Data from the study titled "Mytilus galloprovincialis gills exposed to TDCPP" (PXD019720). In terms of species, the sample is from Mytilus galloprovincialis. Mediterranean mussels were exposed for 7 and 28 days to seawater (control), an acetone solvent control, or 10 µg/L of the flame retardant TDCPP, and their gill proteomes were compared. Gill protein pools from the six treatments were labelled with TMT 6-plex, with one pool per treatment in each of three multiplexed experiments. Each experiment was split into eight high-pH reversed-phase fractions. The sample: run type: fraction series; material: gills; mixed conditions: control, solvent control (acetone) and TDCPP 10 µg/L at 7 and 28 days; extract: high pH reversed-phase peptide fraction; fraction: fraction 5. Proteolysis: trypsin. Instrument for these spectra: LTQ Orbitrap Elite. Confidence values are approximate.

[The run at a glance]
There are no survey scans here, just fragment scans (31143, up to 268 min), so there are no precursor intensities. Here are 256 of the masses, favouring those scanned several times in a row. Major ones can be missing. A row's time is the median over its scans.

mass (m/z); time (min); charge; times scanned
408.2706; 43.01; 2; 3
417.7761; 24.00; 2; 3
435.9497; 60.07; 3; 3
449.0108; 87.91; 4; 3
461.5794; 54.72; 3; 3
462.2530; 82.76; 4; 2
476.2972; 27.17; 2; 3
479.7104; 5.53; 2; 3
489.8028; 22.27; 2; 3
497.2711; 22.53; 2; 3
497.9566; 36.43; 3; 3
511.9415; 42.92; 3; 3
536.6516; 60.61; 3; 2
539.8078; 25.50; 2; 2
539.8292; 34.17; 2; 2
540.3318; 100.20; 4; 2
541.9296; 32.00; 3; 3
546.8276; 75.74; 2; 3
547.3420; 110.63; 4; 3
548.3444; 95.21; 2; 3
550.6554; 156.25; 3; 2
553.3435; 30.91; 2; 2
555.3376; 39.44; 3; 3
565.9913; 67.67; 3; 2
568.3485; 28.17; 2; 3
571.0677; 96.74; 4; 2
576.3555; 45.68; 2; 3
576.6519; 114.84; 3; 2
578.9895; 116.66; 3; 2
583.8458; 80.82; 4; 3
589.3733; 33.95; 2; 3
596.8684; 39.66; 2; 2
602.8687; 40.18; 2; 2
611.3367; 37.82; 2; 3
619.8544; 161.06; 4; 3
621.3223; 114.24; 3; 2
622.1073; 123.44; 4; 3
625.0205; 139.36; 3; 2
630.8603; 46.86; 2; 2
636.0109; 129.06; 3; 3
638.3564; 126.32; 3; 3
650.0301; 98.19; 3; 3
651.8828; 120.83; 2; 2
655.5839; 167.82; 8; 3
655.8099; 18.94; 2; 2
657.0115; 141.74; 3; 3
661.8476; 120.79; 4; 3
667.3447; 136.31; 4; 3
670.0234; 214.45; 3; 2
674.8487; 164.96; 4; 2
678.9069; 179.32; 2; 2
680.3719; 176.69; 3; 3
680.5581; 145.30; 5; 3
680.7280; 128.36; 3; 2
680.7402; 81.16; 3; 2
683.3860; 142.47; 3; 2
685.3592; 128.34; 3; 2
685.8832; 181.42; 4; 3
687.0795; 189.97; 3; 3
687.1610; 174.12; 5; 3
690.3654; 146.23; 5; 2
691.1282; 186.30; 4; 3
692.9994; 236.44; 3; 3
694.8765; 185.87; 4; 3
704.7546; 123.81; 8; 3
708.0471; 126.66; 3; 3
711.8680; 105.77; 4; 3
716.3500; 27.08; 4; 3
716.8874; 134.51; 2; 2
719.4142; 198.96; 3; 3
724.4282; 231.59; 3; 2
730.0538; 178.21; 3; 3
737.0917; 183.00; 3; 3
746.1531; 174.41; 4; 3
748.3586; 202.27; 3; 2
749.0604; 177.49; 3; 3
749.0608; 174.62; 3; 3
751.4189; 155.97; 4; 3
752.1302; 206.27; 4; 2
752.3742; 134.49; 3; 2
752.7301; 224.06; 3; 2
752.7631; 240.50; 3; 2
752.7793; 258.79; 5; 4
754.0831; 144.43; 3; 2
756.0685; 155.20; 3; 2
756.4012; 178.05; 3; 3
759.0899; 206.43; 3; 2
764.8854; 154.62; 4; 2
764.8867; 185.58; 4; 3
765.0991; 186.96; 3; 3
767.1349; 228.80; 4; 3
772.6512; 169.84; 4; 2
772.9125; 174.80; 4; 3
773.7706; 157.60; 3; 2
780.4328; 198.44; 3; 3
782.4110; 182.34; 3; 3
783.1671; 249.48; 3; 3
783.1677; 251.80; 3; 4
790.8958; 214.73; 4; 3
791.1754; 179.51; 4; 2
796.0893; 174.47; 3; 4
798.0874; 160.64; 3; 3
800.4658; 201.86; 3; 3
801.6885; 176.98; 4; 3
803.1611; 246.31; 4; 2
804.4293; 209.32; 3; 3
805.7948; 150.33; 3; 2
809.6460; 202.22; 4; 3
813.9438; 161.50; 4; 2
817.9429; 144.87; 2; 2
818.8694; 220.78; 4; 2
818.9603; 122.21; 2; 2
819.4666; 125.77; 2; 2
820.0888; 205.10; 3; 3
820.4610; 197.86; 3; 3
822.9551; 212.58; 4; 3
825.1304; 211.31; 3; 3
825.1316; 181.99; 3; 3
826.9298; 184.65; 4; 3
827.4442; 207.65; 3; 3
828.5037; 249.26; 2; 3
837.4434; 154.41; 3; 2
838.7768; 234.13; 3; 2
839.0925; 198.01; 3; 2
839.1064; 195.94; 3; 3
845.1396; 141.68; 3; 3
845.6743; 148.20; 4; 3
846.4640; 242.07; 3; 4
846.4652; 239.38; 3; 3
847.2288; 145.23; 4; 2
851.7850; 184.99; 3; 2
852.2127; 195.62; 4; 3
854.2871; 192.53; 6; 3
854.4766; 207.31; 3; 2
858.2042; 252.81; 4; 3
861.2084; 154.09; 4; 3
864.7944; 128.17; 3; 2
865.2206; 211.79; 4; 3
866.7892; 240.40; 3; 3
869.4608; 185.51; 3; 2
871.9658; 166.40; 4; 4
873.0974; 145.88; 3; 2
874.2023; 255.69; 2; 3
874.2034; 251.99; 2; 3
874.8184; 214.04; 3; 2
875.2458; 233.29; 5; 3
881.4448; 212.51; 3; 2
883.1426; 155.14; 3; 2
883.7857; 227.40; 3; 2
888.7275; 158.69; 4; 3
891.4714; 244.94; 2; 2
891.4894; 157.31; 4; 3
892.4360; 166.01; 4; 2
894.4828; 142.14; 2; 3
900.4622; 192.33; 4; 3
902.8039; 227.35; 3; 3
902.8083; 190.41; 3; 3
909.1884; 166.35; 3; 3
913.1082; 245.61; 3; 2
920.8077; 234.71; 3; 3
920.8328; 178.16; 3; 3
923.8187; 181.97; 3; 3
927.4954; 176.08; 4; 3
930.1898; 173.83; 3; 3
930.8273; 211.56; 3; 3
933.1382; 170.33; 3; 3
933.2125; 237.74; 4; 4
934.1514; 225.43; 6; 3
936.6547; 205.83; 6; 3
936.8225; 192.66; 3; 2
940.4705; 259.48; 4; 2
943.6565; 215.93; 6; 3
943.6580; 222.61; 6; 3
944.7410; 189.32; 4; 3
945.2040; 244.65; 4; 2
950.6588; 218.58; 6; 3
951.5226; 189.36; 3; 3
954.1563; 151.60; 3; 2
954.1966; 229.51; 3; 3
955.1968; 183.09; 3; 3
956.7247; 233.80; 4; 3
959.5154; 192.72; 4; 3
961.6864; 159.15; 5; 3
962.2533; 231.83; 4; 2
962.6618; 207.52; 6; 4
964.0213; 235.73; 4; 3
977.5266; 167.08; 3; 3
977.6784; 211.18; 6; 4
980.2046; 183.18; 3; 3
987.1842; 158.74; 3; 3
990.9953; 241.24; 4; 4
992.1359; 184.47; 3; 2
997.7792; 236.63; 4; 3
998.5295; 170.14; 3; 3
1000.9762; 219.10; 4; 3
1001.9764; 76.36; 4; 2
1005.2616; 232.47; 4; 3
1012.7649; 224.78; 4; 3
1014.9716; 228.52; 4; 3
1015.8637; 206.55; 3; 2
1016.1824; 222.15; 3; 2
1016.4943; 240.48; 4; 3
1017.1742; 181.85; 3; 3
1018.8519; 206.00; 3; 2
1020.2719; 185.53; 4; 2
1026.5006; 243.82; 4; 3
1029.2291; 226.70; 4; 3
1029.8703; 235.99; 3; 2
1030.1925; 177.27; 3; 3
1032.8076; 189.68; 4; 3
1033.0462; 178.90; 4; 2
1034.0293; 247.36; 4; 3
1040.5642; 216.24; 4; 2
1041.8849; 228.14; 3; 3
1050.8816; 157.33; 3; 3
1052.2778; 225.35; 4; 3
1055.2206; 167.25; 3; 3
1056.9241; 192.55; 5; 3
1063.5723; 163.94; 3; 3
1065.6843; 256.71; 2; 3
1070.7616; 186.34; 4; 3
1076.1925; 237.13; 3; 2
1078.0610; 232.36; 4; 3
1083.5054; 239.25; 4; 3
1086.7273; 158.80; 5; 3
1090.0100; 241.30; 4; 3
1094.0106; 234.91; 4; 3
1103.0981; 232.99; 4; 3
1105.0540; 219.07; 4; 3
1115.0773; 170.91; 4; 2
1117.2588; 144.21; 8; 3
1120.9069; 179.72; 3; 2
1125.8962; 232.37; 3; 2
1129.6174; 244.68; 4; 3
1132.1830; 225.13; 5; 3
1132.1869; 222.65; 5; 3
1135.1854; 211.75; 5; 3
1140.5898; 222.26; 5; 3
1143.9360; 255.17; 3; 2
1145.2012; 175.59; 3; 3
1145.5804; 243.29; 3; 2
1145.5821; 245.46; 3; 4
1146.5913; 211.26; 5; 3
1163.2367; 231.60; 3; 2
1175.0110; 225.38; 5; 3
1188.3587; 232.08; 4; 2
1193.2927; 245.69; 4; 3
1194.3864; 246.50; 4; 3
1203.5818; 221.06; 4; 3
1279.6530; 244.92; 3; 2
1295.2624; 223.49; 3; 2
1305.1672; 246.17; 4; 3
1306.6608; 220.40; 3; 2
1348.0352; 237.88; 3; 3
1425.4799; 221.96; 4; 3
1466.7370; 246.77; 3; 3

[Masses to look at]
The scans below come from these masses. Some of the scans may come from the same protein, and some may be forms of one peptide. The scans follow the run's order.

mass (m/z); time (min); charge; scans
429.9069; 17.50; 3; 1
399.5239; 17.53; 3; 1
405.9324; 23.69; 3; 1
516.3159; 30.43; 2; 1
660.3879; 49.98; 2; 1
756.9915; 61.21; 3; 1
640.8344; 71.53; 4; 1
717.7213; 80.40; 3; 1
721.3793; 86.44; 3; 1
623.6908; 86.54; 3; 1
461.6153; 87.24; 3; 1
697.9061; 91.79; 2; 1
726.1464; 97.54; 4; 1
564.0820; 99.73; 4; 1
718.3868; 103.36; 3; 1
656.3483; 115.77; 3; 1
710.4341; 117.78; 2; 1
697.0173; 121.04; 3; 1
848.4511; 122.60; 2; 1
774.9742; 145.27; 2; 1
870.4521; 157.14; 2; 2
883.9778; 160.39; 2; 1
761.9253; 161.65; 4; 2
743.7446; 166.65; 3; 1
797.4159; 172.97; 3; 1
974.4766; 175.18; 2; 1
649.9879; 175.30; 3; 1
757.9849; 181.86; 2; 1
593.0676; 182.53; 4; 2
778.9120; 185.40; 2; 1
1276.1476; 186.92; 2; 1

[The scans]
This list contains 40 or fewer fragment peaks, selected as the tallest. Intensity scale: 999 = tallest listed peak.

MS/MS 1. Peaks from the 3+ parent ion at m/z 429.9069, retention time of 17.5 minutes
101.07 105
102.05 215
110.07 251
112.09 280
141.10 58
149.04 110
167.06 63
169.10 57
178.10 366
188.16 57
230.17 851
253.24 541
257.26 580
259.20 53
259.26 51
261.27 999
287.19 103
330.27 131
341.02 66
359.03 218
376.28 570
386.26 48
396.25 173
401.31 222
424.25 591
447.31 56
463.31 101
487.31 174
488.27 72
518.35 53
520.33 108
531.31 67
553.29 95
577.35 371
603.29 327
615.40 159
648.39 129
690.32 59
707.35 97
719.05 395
Assignments: tag ion = 230.17 | b2 = 424.25 | y1 = 376.28 | y4 = 577.35 | imm. H = 110.07 | imm. E = 102.05 | a2 = 396.25 | y5 = 648.39 | y3 = 520.33 | b1 = 287.19 | y2 = 463.31 | b3 = 553.29 | a1 = 259.20
Candidates, best first:
1. [TMT6plex]-GHESAGGSK[TMT6plex] (confidence 99%)

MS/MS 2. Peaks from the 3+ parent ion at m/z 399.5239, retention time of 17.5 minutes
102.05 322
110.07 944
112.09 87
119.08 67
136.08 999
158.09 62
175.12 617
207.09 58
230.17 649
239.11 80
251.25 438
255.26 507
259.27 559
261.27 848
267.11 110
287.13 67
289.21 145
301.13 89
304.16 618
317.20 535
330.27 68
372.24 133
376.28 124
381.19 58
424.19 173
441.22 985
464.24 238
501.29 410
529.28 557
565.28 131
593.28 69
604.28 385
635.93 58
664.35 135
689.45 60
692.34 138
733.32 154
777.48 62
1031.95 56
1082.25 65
Assignments: imm. Y = 136.08 | y3 = 441.22 | imm. H = 110.07 | tag ion = 230.17 | y2 = 304.16 | y1 = 175.12 | b3-CH4SO = 529.28 | b1 = 317.20 | y4 = 604.28 | imm. E = 102.05 | b2 = 464.24 | y3-NH3 = 424.19 | y5 = 733.32 | a1 = 289.21 | b4-CH4SO = 692.34 | a3 = 565.28 | internal HE = 267.11 | internal YH = 301.13 | imm. R-NH3 = 112.09 | internal HE-CO = 239.11 | b3 = 593.28 | y2-NH3 = 287.13 | y1-NH3 = 158.09
Candidates, best first:
1. [TMT6plex]-SM[Oxidation]EYHER (confidence 99%)

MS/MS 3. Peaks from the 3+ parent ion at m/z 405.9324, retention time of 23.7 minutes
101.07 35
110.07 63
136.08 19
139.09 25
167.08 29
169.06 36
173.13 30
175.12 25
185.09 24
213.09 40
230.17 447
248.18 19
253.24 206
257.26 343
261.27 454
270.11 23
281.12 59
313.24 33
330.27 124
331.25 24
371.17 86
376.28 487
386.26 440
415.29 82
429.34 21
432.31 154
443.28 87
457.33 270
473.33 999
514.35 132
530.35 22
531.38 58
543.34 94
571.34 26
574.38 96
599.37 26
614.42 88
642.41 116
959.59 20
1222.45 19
Assignments: y2 = 473.33 | y1 = 376.28 | tag ion = 230.17 | b2 = 457.33 | b3 = 514.35 | b4 = 642.41 | y3 = 574.38 | internal K[TMT6plex]GQ = 543.34 | a4 = 614.42 | imm. Q = 101.07 | a2 = 429.34
Candidates, best first:
1. VK[TMT6plex]GQTPK[TMT6plex] (confidence 98%)

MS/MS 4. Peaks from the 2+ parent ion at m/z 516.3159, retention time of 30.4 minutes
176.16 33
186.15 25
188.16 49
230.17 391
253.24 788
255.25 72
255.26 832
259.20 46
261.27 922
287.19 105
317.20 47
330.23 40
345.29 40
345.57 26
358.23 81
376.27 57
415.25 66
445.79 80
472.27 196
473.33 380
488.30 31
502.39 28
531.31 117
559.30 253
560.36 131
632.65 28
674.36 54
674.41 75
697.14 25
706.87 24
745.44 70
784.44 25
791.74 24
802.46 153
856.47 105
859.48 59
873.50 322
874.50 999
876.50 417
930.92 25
Assignments: tag ion = 230.17 | y2 = 473.33 | b5 = 559.30 | b4 = 472.27 | y3 = 560.36 | a5 = 531.31 | b1 = 287.19 | b2 = 358.23 | y5 = 674.41 | y6 = 745.44 | b3 = 415.25 | y1 = 376.27 | a1 = 259.20 | a2 = 330.23
Candidates, best first:
1. [TMT6plex]-GAGGSPK[TMT6plex] (confidence 99%)

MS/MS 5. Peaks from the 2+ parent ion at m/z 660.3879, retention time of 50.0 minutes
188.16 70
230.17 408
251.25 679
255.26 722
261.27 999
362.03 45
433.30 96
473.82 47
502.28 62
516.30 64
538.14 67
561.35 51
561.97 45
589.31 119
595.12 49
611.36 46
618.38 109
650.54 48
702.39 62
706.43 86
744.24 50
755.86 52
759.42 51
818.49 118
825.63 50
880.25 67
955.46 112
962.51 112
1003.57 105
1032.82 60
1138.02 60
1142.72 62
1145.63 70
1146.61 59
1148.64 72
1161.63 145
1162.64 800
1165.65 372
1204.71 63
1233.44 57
Assignments: tag ion = 230.17 | b4 = 589.31 | y6 = 818.49 | y4 = 618.38 | y8 = 1003.57 | y2 = 433.30 | b3 = 502.28 | b5 = 702.39 | y3 = 561.35 | b6 = 759.42
Candidates, best first:
1. [TMT6plex]-SGQSLGQGK[TMT6plex] (confidence 90%)

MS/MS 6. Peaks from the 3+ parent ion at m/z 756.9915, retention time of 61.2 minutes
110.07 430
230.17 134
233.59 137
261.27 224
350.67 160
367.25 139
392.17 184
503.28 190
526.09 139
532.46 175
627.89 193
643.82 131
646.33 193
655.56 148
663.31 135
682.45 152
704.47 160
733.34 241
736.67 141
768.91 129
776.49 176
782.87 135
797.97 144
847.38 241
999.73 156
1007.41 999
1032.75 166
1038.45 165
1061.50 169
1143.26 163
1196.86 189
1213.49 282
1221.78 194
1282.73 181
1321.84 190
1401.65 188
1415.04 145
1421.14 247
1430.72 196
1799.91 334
Assignments: y8 = 1007.41 | imm. H = 110.07 | y10-H2O = 1213.49 | y6 = 733.34 | y7 = 847.38 | b2 = 503.28 | y3 = 392.17 | b7-CH4SO = 1061.50 | b6 = 1038.45 | b3 = 663.31 | tag ion = 230.17
Candidates, best first:
1. [TMT6plex]-C[Carbamidomethyl]IC[Carbamidomethyl]M[Oxidation]VESHC[Carbamidomethyl]NNNIGC[Carbamidomethyl]R (confidence 90%)

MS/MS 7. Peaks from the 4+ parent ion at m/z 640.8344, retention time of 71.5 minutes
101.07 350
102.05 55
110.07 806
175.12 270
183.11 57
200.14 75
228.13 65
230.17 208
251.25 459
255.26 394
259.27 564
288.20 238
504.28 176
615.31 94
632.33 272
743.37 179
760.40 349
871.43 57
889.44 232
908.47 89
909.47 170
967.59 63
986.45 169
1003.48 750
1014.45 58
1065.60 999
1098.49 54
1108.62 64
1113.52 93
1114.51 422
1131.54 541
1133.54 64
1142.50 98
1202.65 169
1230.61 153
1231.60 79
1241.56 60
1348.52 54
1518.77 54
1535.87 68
Assignments: b5 = 1065.60 | imm. H = 110.07 | y8 = 1003.48 | y9 = 1131.54 | y9-NH3 = 1114.51 | imm. Q = 101.07 | y6 = 760.40 | y5 = 632.33 | y1 = 175.12 | y2 = 288.20 | y7 = 889.44 | tag ion = 230.17 | y6-NH3 = 743.37 | y4 = 504.28 | b6 = 1202.65 | y8-NH3 = 986.45 | y10 = 1230.61 | y5-NH3 = 615.31 | y9-H2O = 1113.52 | internal QV-CO = 200.14 | internal QV = 228.13 | y7-H2O = 871.43 | imm. E = 102.05
Candidates, best first:
1. [TMT6plex]-K[TMT6plex]SEFDHQVQNEQQSELR (confidence 99%)

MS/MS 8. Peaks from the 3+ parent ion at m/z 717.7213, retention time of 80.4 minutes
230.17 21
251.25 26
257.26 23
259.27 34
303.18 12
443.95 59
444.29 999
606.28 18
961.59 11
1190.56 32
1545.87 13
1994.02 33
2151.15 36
Assignments: p = 2151.15 | y11 = 1190.56 | tag ion = 230.17 | y5 = 606.28 | b10 = 1545.87 | y2 = 303.18 | b4 = 961.59
Candidates, best first:
1. [TMT6plex]-C[Carbamidomethyl]ITK[TMT6plex]PGTTLDSSEQR (confidence 60%)

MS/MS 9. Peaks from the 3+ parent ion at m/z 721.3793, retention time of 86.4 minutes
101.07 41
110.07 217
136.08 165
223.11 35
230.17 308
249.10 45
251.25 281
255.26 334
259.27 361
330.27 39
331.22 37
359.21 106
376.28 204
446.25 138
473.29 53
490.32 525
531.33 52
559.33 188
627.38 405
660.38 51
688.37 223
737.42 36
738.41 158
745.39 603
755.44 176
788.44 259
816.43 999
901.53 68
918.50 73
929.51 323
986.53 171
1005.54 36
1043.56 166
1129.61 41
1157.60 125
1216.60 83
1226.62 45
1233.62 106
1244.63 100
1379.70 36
Assignments: b6 = 816.43 | b5 = 745.39 | y2 = 490.32 | y3 = 627.38 | b7 = 929.51 | tag ion = 230.17 | a6 = 788.44 | b4 = 688.37 | imm. H = 110.07 | y1 = 376.28 | b3 = 559.33 | y4 = 755.44 | b8 = 986.53 | b9 = 1043.56 | imm. Y = 136.08 | y4-NH3 = 738.41 | b2 = 446.25 | b10 = 1157.60 | y9 = 1233.62 | b1 = 359.21 | b11 = 1244.63 | y5 = 918.50 | a7 = 901.53 | y2-NH3 = 473.29 | a3 = 531.33 | a4 = 660.38 | b11-H2O = 1226.62 | imm. Q = 101.07 | a10 = 1129.61 | a1 = 331.22 | y6 = 1005.54 | y4-H2O = 737.42
Candidates, best first:
1. [TMT6plex]-ESIEGAIGGNSYQHNK[TMT6plex] (confidence 99%)

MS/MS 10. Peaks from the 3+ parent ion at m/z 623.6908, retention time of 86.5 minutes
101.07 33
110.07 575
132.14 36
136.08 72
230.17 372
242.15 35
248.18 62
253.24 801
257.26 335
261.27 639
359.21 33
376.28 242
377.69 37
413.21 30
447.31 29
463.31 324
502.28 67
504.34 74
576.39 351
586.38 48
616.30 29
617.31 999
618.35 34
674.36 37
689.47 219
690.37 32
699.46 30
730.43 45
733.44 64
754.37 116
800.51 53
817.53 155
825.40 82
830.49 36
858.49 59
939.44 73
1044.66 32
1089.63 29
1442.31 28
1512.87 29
Assignments: b4 = 617.31 | imm. H = 110.07 | tag ion = 230.17 | y3 = 576.39 | y2 = 463.31 | y1 = 376.28 | y4 = 689.47 | y5 = 817.53 | b5 = 754.37 | b6 = 825.40 | b7 = 939.44 | b3 = 502.28 | y5-NH3 = 800.51 | b5^2+ = 377.69 | internal IQ = 242.15 | imm. Q = 101.07 | y7 = 1044.66 | b6^2+ = 413.21
Candidates, best first:
1. [TMT6plex]-SNADHANIQIISK[TMT6plex] (confidence 99%)

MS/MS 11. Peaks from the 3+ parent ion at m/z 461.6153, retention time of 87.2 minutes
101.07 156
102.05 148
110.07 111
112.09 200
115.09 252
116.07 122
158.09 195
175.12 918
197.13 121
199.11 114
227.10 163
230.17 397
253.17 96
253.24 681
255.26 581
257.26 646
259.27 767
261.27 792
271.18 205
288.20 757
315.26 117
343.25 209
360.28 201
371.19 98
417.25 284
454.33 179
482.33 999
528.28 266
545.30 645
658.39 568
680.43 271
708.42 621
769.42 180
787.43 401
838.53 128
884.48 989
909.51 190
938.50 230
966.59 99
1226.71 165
Assignments: b2-NH3 = 482.33 | y7 = 884.48 | y1 = 175.12 | y2 = 288.20 | y4 = 545.30 | b4-NH3 = 708.42 | y5 = 658.39 | y6 = 787.43 | tag ion = 230.17 | y3 = 417.25 | y4-NH3 = 528.28 | b1 = 343.25 | y2-NH3 = 271.18 | imm. R-NH3 = 112.09 | y1-NH3 = 158.09 | y6-H2O = 769.42 | internal PE = 227.10 | imm. Q = 101.07 | imm. E = 102.05 | b5 = 838.53 | a1 = 315.26 | internal PE-CO = 199.11 | b6 = 966.59 | internal ELQ = 371.19
Candidates, best first:
1. [TMT6plex]-LRPELQELR (confidence 99%)

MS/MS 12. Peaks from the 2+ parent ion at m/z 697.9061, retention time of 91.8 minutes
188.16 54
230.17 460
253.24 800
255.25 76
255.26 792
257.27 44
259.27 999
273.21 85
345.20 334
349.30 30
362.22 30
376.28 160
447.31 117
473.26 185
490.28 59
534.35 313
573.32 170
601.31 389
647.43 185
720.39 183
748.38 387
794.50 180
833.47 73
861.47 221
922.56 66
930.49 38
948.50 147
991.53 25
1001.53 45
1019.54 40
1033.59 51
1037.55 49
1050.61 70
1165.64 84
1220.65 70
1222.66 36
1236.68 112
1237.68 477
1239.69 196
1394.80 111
Assignments: tag ion = 230.17 | b3 = 601.31 | b4 = 748.38 | b1 = 345.20 | y3 = 534.35 | b5 = 861.47 | b2 = 473.26 | y4 = 647.43 | a4 = 720.39 | y5 = 794.50 | a3 = 573.32 | y1 = 376.28 | b6 = 948.50 | y2 = 447.31 | p = 1394.80 | a5 = 833.47 | y7 = 1050.61 | y6 = 922.56 | y7-NH3 = 1033.59 | b7-H2O = 1001.53 | b7 = 1019.54 | b6-H2O = 930.49 | a7 = 991.53
Candidates, best first:
1. [TMT6plex]-DQQFISAK[TMT6plex] (confidence 99%)

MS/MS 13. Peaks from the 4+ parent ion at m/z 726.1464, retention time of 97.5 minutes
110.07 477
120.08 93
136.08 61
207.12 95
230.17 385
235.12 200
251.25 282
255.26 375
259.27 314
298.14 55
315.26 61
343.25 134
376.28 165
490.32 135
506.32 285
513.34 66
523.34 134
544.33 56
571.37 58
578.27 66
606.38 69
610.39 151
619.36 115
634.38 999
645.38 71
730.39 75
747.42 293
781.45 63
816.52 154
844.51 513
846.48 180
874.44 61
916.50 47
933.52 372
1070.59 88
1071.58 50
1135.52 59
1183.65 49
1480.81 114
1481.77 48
Assignments: b3 = 634.38 | b5 = 844.51 | imm. H = 110.07 | tag ion = 230.17 | y6 = 933.52 | y4 = 747.42 | b2 = 506.32 | internal PH = 235.12 | y5 = 846.48 | y1 = 376.28 | a5 = 816.52 | y2 = 490.32 | b1 = 343.25 | y3 = 619.36 | y11 = 1480.81 | internal PH-CO = 207.12 | y4-NH3 = 730.39 | a3 = 606.38 | internal PHTNQ = 578.27 | imm. Y = 136.08 | a1 = 315.26 | internal PAE = 298.14 | b14^2+ = 916.50
Candidates, best first:
1. [TMT6plex]-IYQPLPHTNQPAELHSVQENK[TMT6plex] (confidence 99%)

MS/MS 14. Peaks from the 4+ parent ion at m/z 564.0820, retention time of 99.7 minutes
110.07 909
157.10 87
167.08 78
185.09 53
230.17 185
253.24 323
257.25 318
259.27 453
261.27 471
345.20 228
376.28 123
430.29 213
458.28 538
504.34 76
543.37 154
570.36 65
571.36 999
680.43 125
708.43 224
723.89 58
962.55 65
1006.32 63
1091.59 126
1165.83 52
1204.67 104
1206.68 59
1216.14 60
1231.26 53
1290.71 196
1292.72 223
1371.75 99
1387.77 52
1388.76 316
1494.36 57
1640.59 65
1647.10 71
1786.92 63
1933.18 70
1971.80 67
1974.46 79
Assignments: b3 = 571.36 | imm. H = 110.07 | b2 = 458.28 | b1 = 345.20 | b4 = 708.43 | a2 = 430.29 | tag ion = 230.17 | a3 = 543.37 | a4 = 680.43 | y1 = 376.28 | internal PS-CO = 157.10 | internal PS-H2O = 167.08 | y2 = 504.34 | internal PS = 185.09
Candidates, best first:
1. [TMT6plex]-DLLHPSLEEEK[TMT6plex]QK[TMT6plex] (confidence 99%)

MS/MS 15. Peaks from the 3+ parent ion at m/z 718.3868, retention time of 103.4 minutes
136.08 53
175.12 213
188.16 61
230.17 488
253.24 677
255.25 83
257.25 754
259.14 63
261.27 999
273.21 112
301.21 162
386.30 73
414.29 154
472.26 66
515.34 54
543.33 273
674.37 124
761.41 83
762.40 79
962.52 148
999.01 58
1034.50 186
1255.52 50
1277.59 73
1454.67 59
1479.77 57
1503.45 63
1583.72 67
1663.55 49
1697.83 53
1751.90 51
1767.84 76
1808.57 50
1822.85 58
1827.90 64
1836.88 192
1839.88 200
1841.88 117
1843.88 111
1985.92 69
Assignments: tag ion = 230.17 | b3 = 543.33 | y1 = 175.12 | b8 = 1034.50 | b1 = 301.21 | b2 = 414.29 | b4 = 674.37 | a1 = 273.21 | b5 = 761.41 | y6 = 762.40 | a2 = 386.30 | y2-NH3 = 259.14 | y11 = 1479.77 | a3 = 515.34
Candidates, best first:
1. [TMT6plex]-ALEMSTGDK[TMT6plex]NC[Carbamidomethyl]LVTR (confidence 99%)

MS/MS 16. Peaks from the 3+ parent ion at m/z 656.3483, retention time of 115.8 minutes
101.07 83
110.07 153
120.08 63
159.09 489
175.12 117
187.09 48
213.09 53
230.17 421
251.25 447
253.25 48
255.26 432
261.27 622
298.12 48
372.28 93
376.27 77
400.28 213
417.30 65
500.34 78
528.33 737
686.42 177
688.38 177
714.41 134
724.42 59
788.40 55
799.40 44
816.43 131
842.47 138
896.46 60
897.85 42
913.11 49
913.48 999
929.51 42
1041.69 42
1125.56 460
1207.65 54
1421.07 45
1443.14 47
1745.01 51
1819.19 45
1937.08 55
Assignments: y8 = 913.48 | b3 = 528.33 | imm. W = 159.09 | y10 = 1125.56 | tag ion = 230.17 | b2 = 400.28 | y6 = 688.38 | a4 = 686.42 | b5 = 842.47 | b4 = 714.41 | y7 = 816.43 | y1 = 175.12 | a2 = 372.28 | imm. Q = 101.07 | a3 = 500.34 | y8-NH3 = 896.46 | internal PD = 213.09 | y7-NH3 = 799.40
Candidates, best first:
1. [TMT6plex]-GIQWQPDPQNQSIAR (confidence 99%)

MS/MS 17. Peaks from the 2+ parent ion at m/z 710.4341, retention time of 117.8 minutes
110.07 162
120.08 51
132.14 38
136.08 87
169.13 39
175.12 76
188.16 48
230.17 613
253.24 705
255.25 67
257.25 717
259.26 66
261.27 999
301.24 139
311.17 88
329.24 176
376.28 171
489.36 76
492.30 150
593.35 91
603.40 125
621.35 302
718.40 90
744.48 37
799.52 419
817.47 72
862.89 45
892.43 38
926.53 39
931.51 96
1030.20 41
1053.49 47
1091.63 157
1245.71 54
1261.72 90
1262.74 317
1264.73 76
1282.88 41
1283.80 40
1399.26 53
Assignments: tag ion = 230.17 | y5 = 799.52 | b3 = 621.35 | b1 = 329.24 | y1 = 376.28 | y7 = 1091.63 | b2 = 492.30 | a1 = 301.24 | y3 = 603.40 | b6 = 931.51 | a3 = 593.35 | b4 = 718.40 | internal PVN = 311.17 | imm. Y = 136.08 | y2 = 489.36 | b5 = 817.47
Candidates, best first:
1. [TMT6plex]-VYEPVNLK[TMT6plex] (confidence 99%)

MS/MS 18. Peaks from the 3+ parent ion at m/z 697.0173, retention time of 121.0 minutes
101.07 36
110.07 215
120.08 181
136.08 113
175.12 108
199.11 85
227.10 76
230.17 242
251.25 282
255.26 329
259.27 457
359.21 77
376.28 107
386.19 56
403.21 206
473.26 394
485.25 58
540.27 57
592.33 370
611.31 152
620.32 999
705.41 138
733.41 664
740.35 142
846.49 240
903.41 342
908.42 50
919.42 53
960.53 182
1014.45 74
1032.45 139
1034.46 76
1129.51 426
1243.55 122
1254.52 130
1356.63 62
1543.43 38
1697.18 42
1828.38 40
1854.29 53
Assignments: b3 = 620.32 | b4 = 733.41 | y9 = 1129.51 | b2 = 473.26 | a3 = 592.33 | y7 = 903.41 | tag ion = 230.17 | b5 = 846.49 | imm. H = 110.07 | y3 = 403.21 | b6 = 960.53 | imm. F = 120.08 | y5 = 611.31 | y6 = 740.35 | y8 = 1032.45 | a4 = 705.41 | y10 = 1243.55 | imm. Y = 136.08 | y1 = 175.12 | internal PE-CO = 199.11 | b1 = 359.21 | internal PE = 227.10 | y8-H2O = 1014.45 | y11 = 1356.63 | y4 = 540.27 | y3-NH3 = 386.19
Candidates, best first:
1. [TMT6plex]-ENFIINPEYEAHPMR (confidence 99%)

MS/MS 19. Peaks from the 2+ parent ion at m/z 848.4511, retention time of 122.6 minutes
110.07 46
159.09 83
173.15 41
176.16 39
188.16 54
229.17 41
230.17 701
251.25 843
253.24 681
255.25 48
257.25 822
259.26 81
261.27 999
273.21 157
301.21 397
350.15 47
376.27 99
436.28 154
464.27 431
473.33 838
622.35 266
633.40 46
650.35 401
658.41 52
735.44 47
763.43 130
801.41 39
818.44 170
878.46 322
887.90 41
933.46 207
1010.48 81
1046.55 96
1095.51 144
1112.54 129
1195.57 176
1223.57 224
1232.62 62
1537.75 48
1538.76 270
Assignments: y2 = 473.33 | tag ion = 230.17 | b2 = 464.27 | b3 = 650.35 | b1 = 301.21 | b5 = 878.46 | a3 = 622.35 | b8 = 1223.57 | y6 = 933.46 | a8 = 1195.57 | y5 = 818.44 | a1 = 273.21 | a2 = 436.28 | b7 = 1095.51 | b4 = 763.43 | y1 = 376.27 | y7 = 1046.55 | imm. W = 159.09 | y8 = 1232.62 | y4 = 658.41 | a4 = 735.44 | internal YW = 350.15 | y5-NH3 = 801.41
Candidates, best first:
1. [TMT6plex]-AYWIDC[Carbamidomethyl]GQPK[TMT6plex] (confidence 99%)

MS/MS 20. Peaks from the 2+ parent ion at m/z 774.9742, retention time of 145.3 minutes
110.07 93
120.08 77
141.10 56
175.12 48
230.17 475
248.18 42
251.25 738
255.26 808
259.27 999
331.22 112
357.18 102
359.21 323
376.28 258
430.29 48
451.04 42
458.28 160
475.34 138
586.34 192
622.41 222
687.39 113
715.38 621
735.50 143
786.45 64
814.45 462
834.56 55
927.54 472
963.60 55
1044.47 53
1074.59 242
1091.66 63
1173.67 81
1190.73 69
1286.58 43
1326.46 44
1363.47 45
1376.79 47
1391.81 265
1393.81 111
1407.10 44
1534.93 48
Assignments: b4 = 715.38 | tag ion = 230.17 | b6 = 927.54 | b5 = 814.45 | b1 = 359.21 | y1 = 376.28 | b7 = 1074.59 | y3 = 622.41 | b3 = 586.34 | b2 = 458.28 | y4 = 735.50 | y2 = 475.34 | a4 = 687.39 | a1 = 331.22 | internal VQE = 357.18 | b8 = 1173.67 | imm. F = 120.08 | y8 = 1190.73 | a5 = 786.45 | y7 = 1091.66 | y5 = 834.56 | y6 = 963.60 | a2 = 430.29
Candidates, best first:
1. [TMT6plex]-EVQEVLFVK[TMT6plex] (confidence 99%)

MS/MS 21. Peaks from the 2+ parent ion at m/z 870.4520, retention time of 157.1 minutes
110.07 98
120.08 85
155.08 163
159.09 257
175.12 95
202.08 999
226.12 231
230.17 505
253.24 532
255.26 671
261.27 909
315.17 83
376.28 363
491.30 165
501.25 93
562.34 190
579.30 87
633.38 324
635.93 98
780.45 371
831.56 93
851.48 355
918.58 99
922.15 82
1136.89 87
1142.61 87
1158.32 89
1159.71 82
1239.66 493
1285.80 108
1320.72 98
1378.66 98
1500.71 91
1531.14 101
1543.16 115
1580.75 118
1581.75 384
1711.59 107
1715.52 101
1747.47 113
Assignments: b2 = 202.08 | tag ion = 230.17 | y10 = 1239.66 | y5 = 780.45 | y1 = 376.28 | y6 = 851.48 | y4 = 633.38 | imm. W = 159.09 | internal PGA = 226.12 | y3 = 562.34 | y2 = 491.30 | internal PG = 155.08 | b4 = 501.25 | y9 = 1142.61 | imm. F = 120.08 | b3 = 315.17
Candidates, best first:
1. SNLWPGAYAFAADK[TMT6plex] (confidence 99%)

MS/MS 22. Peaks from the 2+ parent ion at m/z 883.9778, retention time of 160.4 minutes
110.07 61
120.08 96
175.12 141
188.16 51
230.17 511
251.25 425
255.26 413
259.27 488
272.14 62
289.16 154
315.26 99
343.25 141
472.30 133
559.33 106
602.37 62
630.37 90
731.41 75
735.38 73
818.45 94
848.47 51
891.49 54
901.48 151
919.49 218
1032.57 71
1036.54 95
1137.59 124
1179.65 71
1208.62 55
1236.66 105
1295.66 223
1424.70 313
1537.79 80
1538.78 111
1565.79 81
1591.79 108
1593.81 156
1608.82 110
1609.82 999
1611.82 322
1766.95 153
Assignments: tag ion = 230.17 | y13 = 1424.70 | y12 = 1295.66 | b7 = 919.49 | y2 = 289.16 | p = 1766.95 | b7-H2O = 901.48 | b1 = 343.25 | y1 = 175.12 | b2 = 472.30 | y10 = 1137.59 | b3 = 559.33 | b10 = 1236.66 | a1 = 315.26 | imm. F = 120.08 | y9 = 1036.54 | b6 = 818.45 | b4 = 630.37 | b5 = 731.41 | y6 = 735.38 | b8 = 1032.57 | b9 = 1179.65 | a4 = 602.37 | y2-NH3 = 272.14 | y11 = 1208.62 | a7 = 891.49 | y7 = 848.47
Candidates, best first:
1. [TMT6plex]-LESATSTIFGLENR (confidence 99%)

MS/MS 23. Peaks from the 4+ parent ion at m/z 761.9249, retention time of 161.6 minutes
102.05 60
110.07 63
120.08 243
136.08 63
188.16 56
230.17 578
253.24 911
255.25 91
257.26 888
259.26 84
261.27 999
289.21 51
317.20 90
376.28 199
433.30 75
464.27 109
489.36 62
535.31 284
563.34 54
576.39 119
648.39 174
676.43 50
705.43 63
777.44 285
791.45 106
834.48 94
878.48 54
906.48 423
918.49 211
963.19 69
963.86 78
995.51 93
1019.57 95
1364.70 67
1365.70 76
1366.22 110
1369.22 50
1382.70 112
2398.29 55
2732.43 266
Assignments: tag ion = 230.17 | b6 = 906.48 | b5 = 777.44 | b3 = 535.31 | imm. F = 120.08 | y1 = 376.28 | b4 = 648.39 | y3 = 576.39 | b10 = 1382.70 | b2 = 464.27 | b7 = 1019.57 | y5 = 834.48 | b1 = 317.20 | b10-H2O M+1 = 1365.70 | b10-H2O = 1364.70 | y4 = 705.43 | y2 = 489.36 | imm. E = 102.05 | a1 = 289.21
Candidates, best first:
1. [TMT6plex]-SFAIEELFTDRSEVK[TMT6plex]EESIK[TMT6plex] (confidence 99%)

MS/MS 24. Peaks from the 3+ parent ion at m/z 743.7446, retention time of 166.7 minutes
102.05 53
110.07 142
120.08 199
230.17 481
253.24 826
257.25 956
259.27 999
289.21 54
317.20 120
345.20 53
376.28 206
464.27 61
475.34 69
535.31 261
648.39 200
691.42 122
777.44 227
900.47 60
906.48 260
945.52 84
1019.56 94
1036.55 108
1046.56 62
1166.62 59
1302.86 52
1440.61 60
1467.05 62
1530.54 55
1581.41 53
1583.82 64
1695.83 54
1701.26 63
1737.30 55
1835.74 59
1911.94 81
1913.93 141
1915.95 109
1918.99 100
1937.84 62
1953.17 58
Compared with scan 23, this peptide measures about 815.46 Da lighter. The peaks in common include scan 23's b1, b2, b3, b4, b5, b6, b7 and y1.
Assignments: tag ion = 230.17 | b3 = 535.31 | b6 = 906.48 | b5 = 777.44 | y1 = 376.28 | b4 = 648.39 | imm. F = 120.08 | y4 = 691.42 | b1 = 317.20 | b7 = 1019.56 | y6-NH3 = 945.52 | y2 = 475.34 | y7-NH3 = 1046.56 | b2 = 464.27 | b8 = 1166.62 | a1 = 289.21 | imm. E = 102.05
Candidates, best first:
1. [TMT6plex]-SFAIEELFTDRSEVK[TMT6plex] (confidence 99%)

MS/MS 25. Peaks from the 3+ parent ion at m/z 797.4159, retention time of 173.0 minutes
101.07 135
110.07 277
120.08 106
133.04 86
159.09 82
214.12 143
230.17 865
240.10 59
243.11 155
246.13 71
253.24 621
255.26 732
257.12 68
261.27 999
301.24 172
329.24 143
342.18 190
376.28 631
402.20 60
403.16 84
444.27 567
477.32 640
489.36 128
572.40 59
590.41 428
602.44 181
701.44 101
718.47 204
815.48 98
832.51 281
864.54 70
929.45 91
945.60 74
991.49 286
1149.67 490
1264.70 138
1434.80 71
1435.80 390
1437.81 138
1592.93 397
Assignments: tag ion = 230.17 | y2 = 477.32 | y1 = 376.28 | y3 = 590.41 | y5 = 832.51 | y4 = 718.47 | b3 = 342.18 | b2 = 214.12 | imm. Q = 101.07 | y4-NH3 = 701.44 | y5-NH3 = 815.48 | b8 = 929.45 | imm. C(cam) = 133.04 | imm. W = 159.09 | y6 = 945.60 | internal TSNV = 402.20 | y3-H2O = 572.40
Candidates, best first:
1. VNQWTSNVVEQC[Carbamidomethyl]LNQLTK[TMT6plex] (confidence 99%)

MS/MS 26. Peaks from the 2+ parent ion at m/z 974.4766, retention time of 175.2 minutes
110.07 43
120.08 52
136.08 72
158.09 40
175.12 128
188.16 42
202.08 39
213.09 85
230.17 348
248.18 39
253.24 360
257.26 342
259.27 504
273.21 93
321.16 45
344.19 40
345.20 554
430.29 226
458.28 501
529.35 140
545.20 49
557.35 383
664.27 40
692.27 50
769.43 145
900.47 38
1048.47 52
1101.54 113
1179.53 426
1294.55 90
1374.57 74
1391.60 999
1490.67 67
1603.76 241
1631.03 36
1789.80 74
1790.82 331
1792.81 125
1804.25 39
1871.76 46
Assignments: y11 = 1391.60 | b1 = 345.20 | b2 = 458.28 | y9 = 1179.53 | b3 = 557.35 | tag ion = 230.17 | y13 = 1603.76 | a2 = 430.29 | b5 = 769.43 | a3 = 529.35 | y1 = 175.12 | b8 = 1101.54 | y10 = 1294.55 | internal PD = 213.09 | y11-NH3 = 1374.57 | imm. Y = 136.08 | y12 = 1490.67 | imm. F = 120.08 | y8 = 1048.47 | internal PDMSNF = 692.27 | internal PDMSN = 545.20 | y2-NH3 = 321.16 | y1-NH3 = 158.09 | internal SN = 202.08 | b6 = 900.47
Candidates, best first:
1. [TMT6plex]-DLVPDMSNFYAQYR (confidence 99%)

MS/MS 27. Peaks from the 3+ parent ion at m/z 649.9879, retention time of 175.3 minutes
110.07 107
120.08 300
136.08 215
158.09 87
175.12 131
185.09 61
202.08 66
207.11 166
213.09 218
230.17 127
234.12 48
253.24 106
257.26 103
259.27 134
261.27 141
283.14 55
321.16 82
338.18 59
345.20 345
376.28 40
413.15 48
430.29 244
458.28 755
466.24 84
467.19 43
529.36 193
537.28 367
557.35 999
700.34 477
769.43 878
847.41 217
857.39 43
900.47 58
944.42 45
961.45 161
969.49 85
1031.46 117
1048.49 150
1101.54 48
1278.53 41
Same neutral mass as scan 26, at another charge and at about the same time. Recurring here: that scan's b1, b2, b3, b5, b6, b8, y1 and y8.
Assignments: b3 = 557.35 | b5 = 769.43 | b2 = 458.28 | y5 = 700.34 | y4 = 537.28 | b1 = 345.20 | imm. F = 120.08 | a2 = 430.29 | internal PD = 213.09 | y6 = 847.41 | imm. Y = 136.08 | a3 = 529.36 | y7 = 961.45 | y8 = 1048.49 | y1 = 175.12 | tag ion = 230.17 | y8-NH3 = 1031.46 | y1-NH3 = 158.09 | b7-H2O = 969.49 | y3 = 466.24 | y2-NH3 = 321.16 | internal SN = 202.08 | internal PD-CO = 185.09 | y2 = 338.18 | b6 = 900.47 | b8 = 1101.54 | y7-NH3 = 944.42
Candidates, best first:
1. [TMT6plex]-DLVPDMSNFYAQYR (confidence 99%)

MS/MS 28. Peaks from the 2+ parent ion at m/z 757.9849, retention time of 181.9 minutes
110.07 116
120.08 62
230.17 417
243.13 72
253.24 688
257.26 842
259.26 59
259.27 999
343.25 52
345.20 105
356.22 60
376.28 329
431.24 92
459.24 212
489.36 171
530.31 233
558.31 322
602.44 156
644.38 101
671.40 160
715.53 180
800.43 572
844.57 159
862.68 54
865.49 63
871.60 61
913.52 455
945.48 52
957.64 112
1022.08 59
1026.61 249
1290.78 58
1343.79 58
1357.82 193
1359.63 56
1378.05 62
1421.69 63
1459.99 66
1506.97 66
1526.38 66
Assignments: b5 = 800.43 | b6 = 913.52 | tag ion = 230.17 | y1 = 376.28 | b3 = 558.31 | b7 = 1026.61 | a3 = 530.31 | b2 = 459.24 | y4 = 715.53 | y2 = 489.36 | b4 = 671.40 | y5 = 844.57 | y3 = 602.44 | b1 = 345.20 | a2 = 431.24 | internal IE = 243.13 | internal IEL = 356.22
Candidates, best first:
1. [TMT6plex]-DNVIELIIK[TMT6plex] (confidence 98%)

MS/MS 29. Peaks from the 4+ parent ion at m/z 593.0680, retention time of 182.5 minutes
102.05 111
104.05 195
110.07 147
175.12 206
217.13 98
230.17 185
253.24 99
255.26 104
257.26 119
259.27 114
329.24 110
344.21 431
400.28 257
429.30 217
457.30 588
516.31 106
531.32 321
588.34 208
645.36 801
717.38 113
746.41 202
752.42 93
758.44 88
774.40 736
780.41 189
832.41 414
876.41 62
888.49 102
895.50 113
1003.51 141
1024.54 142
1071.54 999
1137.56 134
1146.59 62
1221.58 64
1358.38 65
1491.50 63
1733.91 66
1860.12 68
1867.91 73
Assignments: y5 = 645.36 | b2 = 457.30 | b1 = 344.21 | b5 = 832.41 | a2 = 429.30 | b3 = 588.34 | y1 = 175.12 | imm. M = 104.05 | internal PFIREH = 780.41 | tag ion = 230.17 | imm. H = 110.07 | y8 = 1024.54 | y7 = 895.50 | b4 = 717.38 | imm. E = 102.05 | y4 = 516.31 | y6 = 758.44
Candidates, best first:
1. [TMT6plex]-NIMEDPFIREHIEDLLR (confidence 99%)

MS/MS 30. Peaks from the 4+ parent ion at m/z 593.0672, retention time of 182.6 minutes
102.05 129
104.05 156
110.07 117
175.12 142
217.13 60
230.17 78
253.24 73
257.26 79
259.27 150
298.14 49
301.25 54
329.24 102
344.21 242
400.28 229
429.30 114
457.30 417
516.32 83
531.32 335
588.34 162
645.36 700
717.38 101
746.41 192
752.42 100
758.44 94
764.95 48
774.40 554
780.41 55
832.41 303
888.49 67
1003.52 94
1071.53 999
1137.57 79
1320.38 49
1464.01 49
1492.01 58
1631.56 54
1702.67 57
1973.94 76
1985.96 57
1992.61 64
Same precursor as scan 29 and at about the same time. Shared peaks include scan 29's b2, b3, b4, b5, y1, y4, y5 and y6.
Assignments: y5 = 645.36 | b2 = 457.30 | b5 = 832.41 | b1 = 344.21 | b3 = 588.34 | imm. M = 104.05 | y1 = 175.12 | imm. E = 102.05 | imm. H = 110.07 | a2 = 429.30 | b4 = 717.38 | y6 = 758.44 | y4 = 516.32 | tag ion = 230.17 | internal PFIREH = 780.41
Candidates, best first:
1. [TMT6plex]-NIMEDPFIREHIEDLLR (confidence 99%)

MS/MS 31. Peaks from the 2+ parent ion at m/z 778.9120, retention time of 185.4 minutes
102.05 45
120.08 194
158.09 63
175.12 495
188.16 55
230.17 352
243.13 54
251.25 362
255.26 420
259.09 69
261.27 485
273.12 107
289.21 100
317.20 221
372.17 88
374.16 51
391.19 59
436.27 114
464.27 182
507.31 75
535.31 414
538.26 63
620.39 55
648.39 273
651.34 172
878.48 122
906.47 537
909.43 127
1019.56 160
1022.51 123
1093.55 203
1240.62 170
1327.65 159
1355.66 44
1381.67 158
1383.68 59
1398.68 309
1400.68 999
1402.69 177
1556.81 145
Relative to scan 24, this peptide measures about 672.40 Da lighter. Recurring here: scan 24's b1, b2, b3, b4, b6 and b7.
Assignments: b6 = 906.47 | y1 = 175.12 | b3 = 535.31 | tag ion = 230.17 | b4 = 648.39 | b1 = 317.20 | y9 = 1093.55 | imm. F = 120.08 | b2 = 464.27 | y5 = 651.34 | y10 = 1240.62 | b7 = 1019.56 | p = 1556.81 | y7 = 909.43 | y8 = 1022.51 | a6 = 878.48 | a2 = 436.27 | y2-NH3 = 273.12 | a1 = 289.21 | internal IEE = 372.17 | a3 = 507.31 | internal EE = 259.09 | y1-NH3 = 158.09 | y4 = 538.26 | y3 = 391.19 | a4 = 620.39 | internal IE = 243.13 | y3-NH3 = 374.16 | imm. E = 102.05
Candidates, best first:
1. [TMT6plex]-SFAIEELFTDR (confidence 99%)

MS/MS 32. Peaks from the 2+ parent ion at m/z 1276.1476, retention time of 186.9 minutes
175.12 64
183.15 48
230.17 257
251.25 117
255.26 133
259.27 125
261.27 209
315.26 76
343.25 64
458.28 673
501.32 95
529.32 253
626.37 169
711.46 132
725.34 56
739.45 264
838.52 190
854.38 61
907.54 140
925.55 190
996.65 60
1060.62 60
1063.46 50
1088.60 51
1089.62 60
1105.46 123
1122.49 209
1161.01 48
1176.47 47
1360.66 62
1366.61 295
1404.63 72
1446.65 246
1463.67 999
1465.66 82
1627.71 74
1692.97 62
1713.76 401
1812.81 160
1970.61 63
Assignments: y12 = 1463.67 | b2 = 458.28 | y14 = 1713.76 | y11 = 1366.61 | b5 = 739.45 | tag ion = 230.17 | b3 = 529.32 | y12-NH3 = 1446.65 | y9 = 1122.49 | b6 = 838.52 | b7 = 925.55 | b4 = 626.37 | b7-H2O = 907.54 | a5 = 711.46 | y9-NH3 = 1105.46 | a3 = 501.32 | a1 = 315.26 | y1 = 175.12 | b1 = 343.25 | y6 = 854.38 | y5 = 725.34
Candidates, best first:
1. [TMT6plex]-LDAPIVSYPPFPGNEC[Carbamidomethyl]NYLR (confidence 99%)

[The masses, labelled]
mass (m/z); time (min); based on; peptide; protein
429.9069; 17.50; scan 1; [TMT6plex]-GHESAGGSK[TMT6plex]; Outer dynein arm-docking complex subunit 4 (A0A8B6DRX3)
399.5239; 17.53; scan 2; [TMT6plex]-SM[Oxidation]EYHER; Outer dynein arm-docking complex subunit 4 (A0A8B6DRX3)
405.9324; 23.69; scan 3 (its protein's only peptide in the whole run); VK[TMT6plex]GQTPK[TMT6plex]; Small subunit ribosomal protein S30e (A0A8B6DMY7) (rests on one peptide)
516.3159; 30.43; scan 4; [TMT6plex]-GAGGSPK[TMT6plex]; Forkhead box protein K (A0A8B6FRZ6)
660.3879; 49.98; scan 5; [TMT6plex]-SGQSLGQGK[TMT6plex]; LTD domain-containing protein (A0A8B6BUK4)
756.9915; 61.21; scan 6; [TMT6plex]-C[Carbamidomethyl]IC[Carbamidomethyl]M[Oxidation]VESHC[Carbamidomethyl]NNNIGC[Carbamidomethyl]R; lysozyme (A0A8B6D5E9)
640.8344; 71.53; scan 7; [TMT6plex]-K[TMT6plex]SEFDHQVQNEQQSELR; LTD domain-containing protein (A0A8B6BUK4)
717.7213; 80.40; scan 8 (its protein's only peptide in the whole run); [TMT6plex]-C[Carbamidomethyl]ITK[TMT6plex]PGTTLDSSEQR (uncertain); Mitochondrial import inner membrane translocase subunit (A0A8B6FGV3), if the peptide is right (rests on one peptide)
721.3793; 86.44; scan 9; [TMT6plex]-ESIEGAIGGNSYQHNK[TMT6plex]; Dynein light chain Tctex-type 1 (A0A8B6CNS6)
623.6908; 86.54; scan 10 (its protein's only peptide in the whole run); [TMT6plex]-SNADHANIQIISK[TMT6plex]; Uncharacterized protein (A0A8B6BXT0) (rests on one peptide)
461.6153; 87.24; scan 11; [TMT6plex]-LRPELQELR; Outer dynein arm-docking complex subunit 4 (A0A8B6DRX3)
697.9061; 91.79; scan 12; [TMT6plex]-DQQFISAK[TMT6plex]; Radial spoke head protein 4A (A0A8B6FT60)
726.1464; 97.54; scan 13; [TMT6plex]-IYQPLPHTNQPAELHSVQENK[TMT6plex]; Cystatin-A/B (A0A8B6BWY3)
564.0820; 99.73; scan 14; [TMT6plex]-DLLHPSLEEEK[TMT6plex]QK[TMT6plex]; 40S ribosomal protein S27 (A0A8B6CVW2)
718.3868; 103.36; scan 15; [TMT6plex]-ALEMSTGDK[TMT6plex]NC[Carbamidomethyl]LVTR; Outer dynein arm-docking complex subunit 4 (A0A8B6DRX3)
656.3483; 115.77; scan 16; [TMT6plex]-GIQWQPDPQNQSIAR; Forkhead box protein K (A0A8B6FRZ6)
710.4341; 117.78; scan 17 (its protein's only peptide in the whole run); [TMT6plex]-VYEPVNLK[TMT6plex]; Neutral cholesterol ester hydrolase 1 (A0A8B6DVU5) (rests on one peptide)
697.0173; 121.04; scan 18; [TMT6plex]-ENFIINPEYEAHPMR; Radial spoke head protein 4A (A0A8B6FT60)
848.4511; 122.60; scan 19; [TMT6plex]-AYWIDC[Carbamidomethyl]GQPK[TMT6plex]; lysozyme (A0A8B6D5E9)
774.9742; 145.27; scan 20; [TMT6plex]-EVQEVLFVK[TMT6plex]; LTD domain-containing protein (A0A8B6BUK4)
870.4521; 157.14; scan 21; SNLWPGAYAFAADK[TMT6plex]; Radial spoke head protein 4A (A0A8B6FT60)
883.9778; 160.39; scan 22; [TMT6plex]-LESATSTIFGLENR; LTD domain-containing protein (A0A8B6BUK4)
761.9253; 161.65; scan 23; [TMT6plex]-SFAIEELFTDRSEVK[TMT6plex]EESIK[TMT6plex]; ADF-H domain-containing protein (A0A8B6CBH0)
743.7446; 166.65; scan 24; [TMT6plex]-SFAIEELFTDRSEVK[TMT6plex]; ADF-H domain-containing protein (A0A8B6CBH0)
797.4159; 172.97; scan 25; VNQWTSNVVEQC[Carbamidomethyl]LNQLTK[TMT6plex]; Dynein light chain Tctex-type 1 (A0A8B6CNS6)
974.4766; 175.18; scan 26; [TMT6plex]-DLVPDMSNFYAQYR; Succinate dehydrogenase [ubiquinone] iron-sulfur subunit, mitochondrial (A0A8B6BH70)
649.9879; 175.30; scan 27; [TMT6plex]-DLVPDMSNFYAQYR; Succinate dehydrogenase [ubiquinone] iron-sulfur subunit, mitochondrial (A0A8B6BH70)
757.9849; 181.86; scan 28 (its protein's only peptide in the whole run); [TMT6plex]-DNVIELIIK[TMT6plex]; UNC-45/Cro1/She4 central domain-containing protein (A0A8B6ECI2) (rests on one peptide)
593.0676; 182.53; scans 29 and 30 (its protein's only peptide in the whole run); [TMT6plex]-NIMEDPFIREHIEDLLR; COP9 signalosome complex subunit 2 (A0A8B6E2A8) (rests on one peptide)
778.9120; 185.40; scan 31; [TMT6plex]-SFAIEELFTDR; ADF-H domain-containing protein (A0A8B6CBH0)
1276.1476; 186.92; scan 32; [TMT6plex]-LDAPIVSYPPFPGNEC[Carbamidomethyl]NYLR; Radial spoke head protein 4A (A0A8B6FT60)

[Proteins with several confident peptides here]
- Scans 1, 2, 11 and 15: 4 peptides of Outer dynein arm-docking complex subunit 4 (MGAL_10B020476, A0A8B6DRX3). These scans cover residues 45-59, 116-124, 362-368 and 639-647 of its 674 residues.
- Scans 4 and 16: 2 peptides of Forkhead box protein K (MGAL_10B092648, A0A8B6FRZ6). These scans cover residues 28-42 and 257-263 of its 670 residues.
- Scans 5, 7, 20 and 22: 4 peptides of LTD domain-containing protein (MGAL_10B025541, A0A8B6BUK4). These scans cover residues 407-423, 426-439, 556-564 and 746-754 of its 1108 residues.
- Scans 6 and 19: 2 peptides of lysozyme (MGAL_10B079297, A0A8B6D5E9). These scans cover residues 544-559 and 575-584 of its 653 residues.
- Scans 9 and 25: 2 peptides of Dynein light chain Tctex-type 1 (MGAL_10B064678, A0A8B6CNS6). These scans cover residues 65-98 of its 155 residues.
- Scans 12, 18, 21 and 32: 4 peptides of Radial spoke head protein 4A (MGAL_10B056313, A0A8B6FT60). These scans cover residues 16-23, 280-299, 333-347 and 441-454 of its 528 residues.
- Scans 23, 24 and 31: 3 peptides of ADF-H domain-containing protein (MGAL_10B004338, A0A8B6CBH0). These scans cover residues 14-33 of its 49 residues.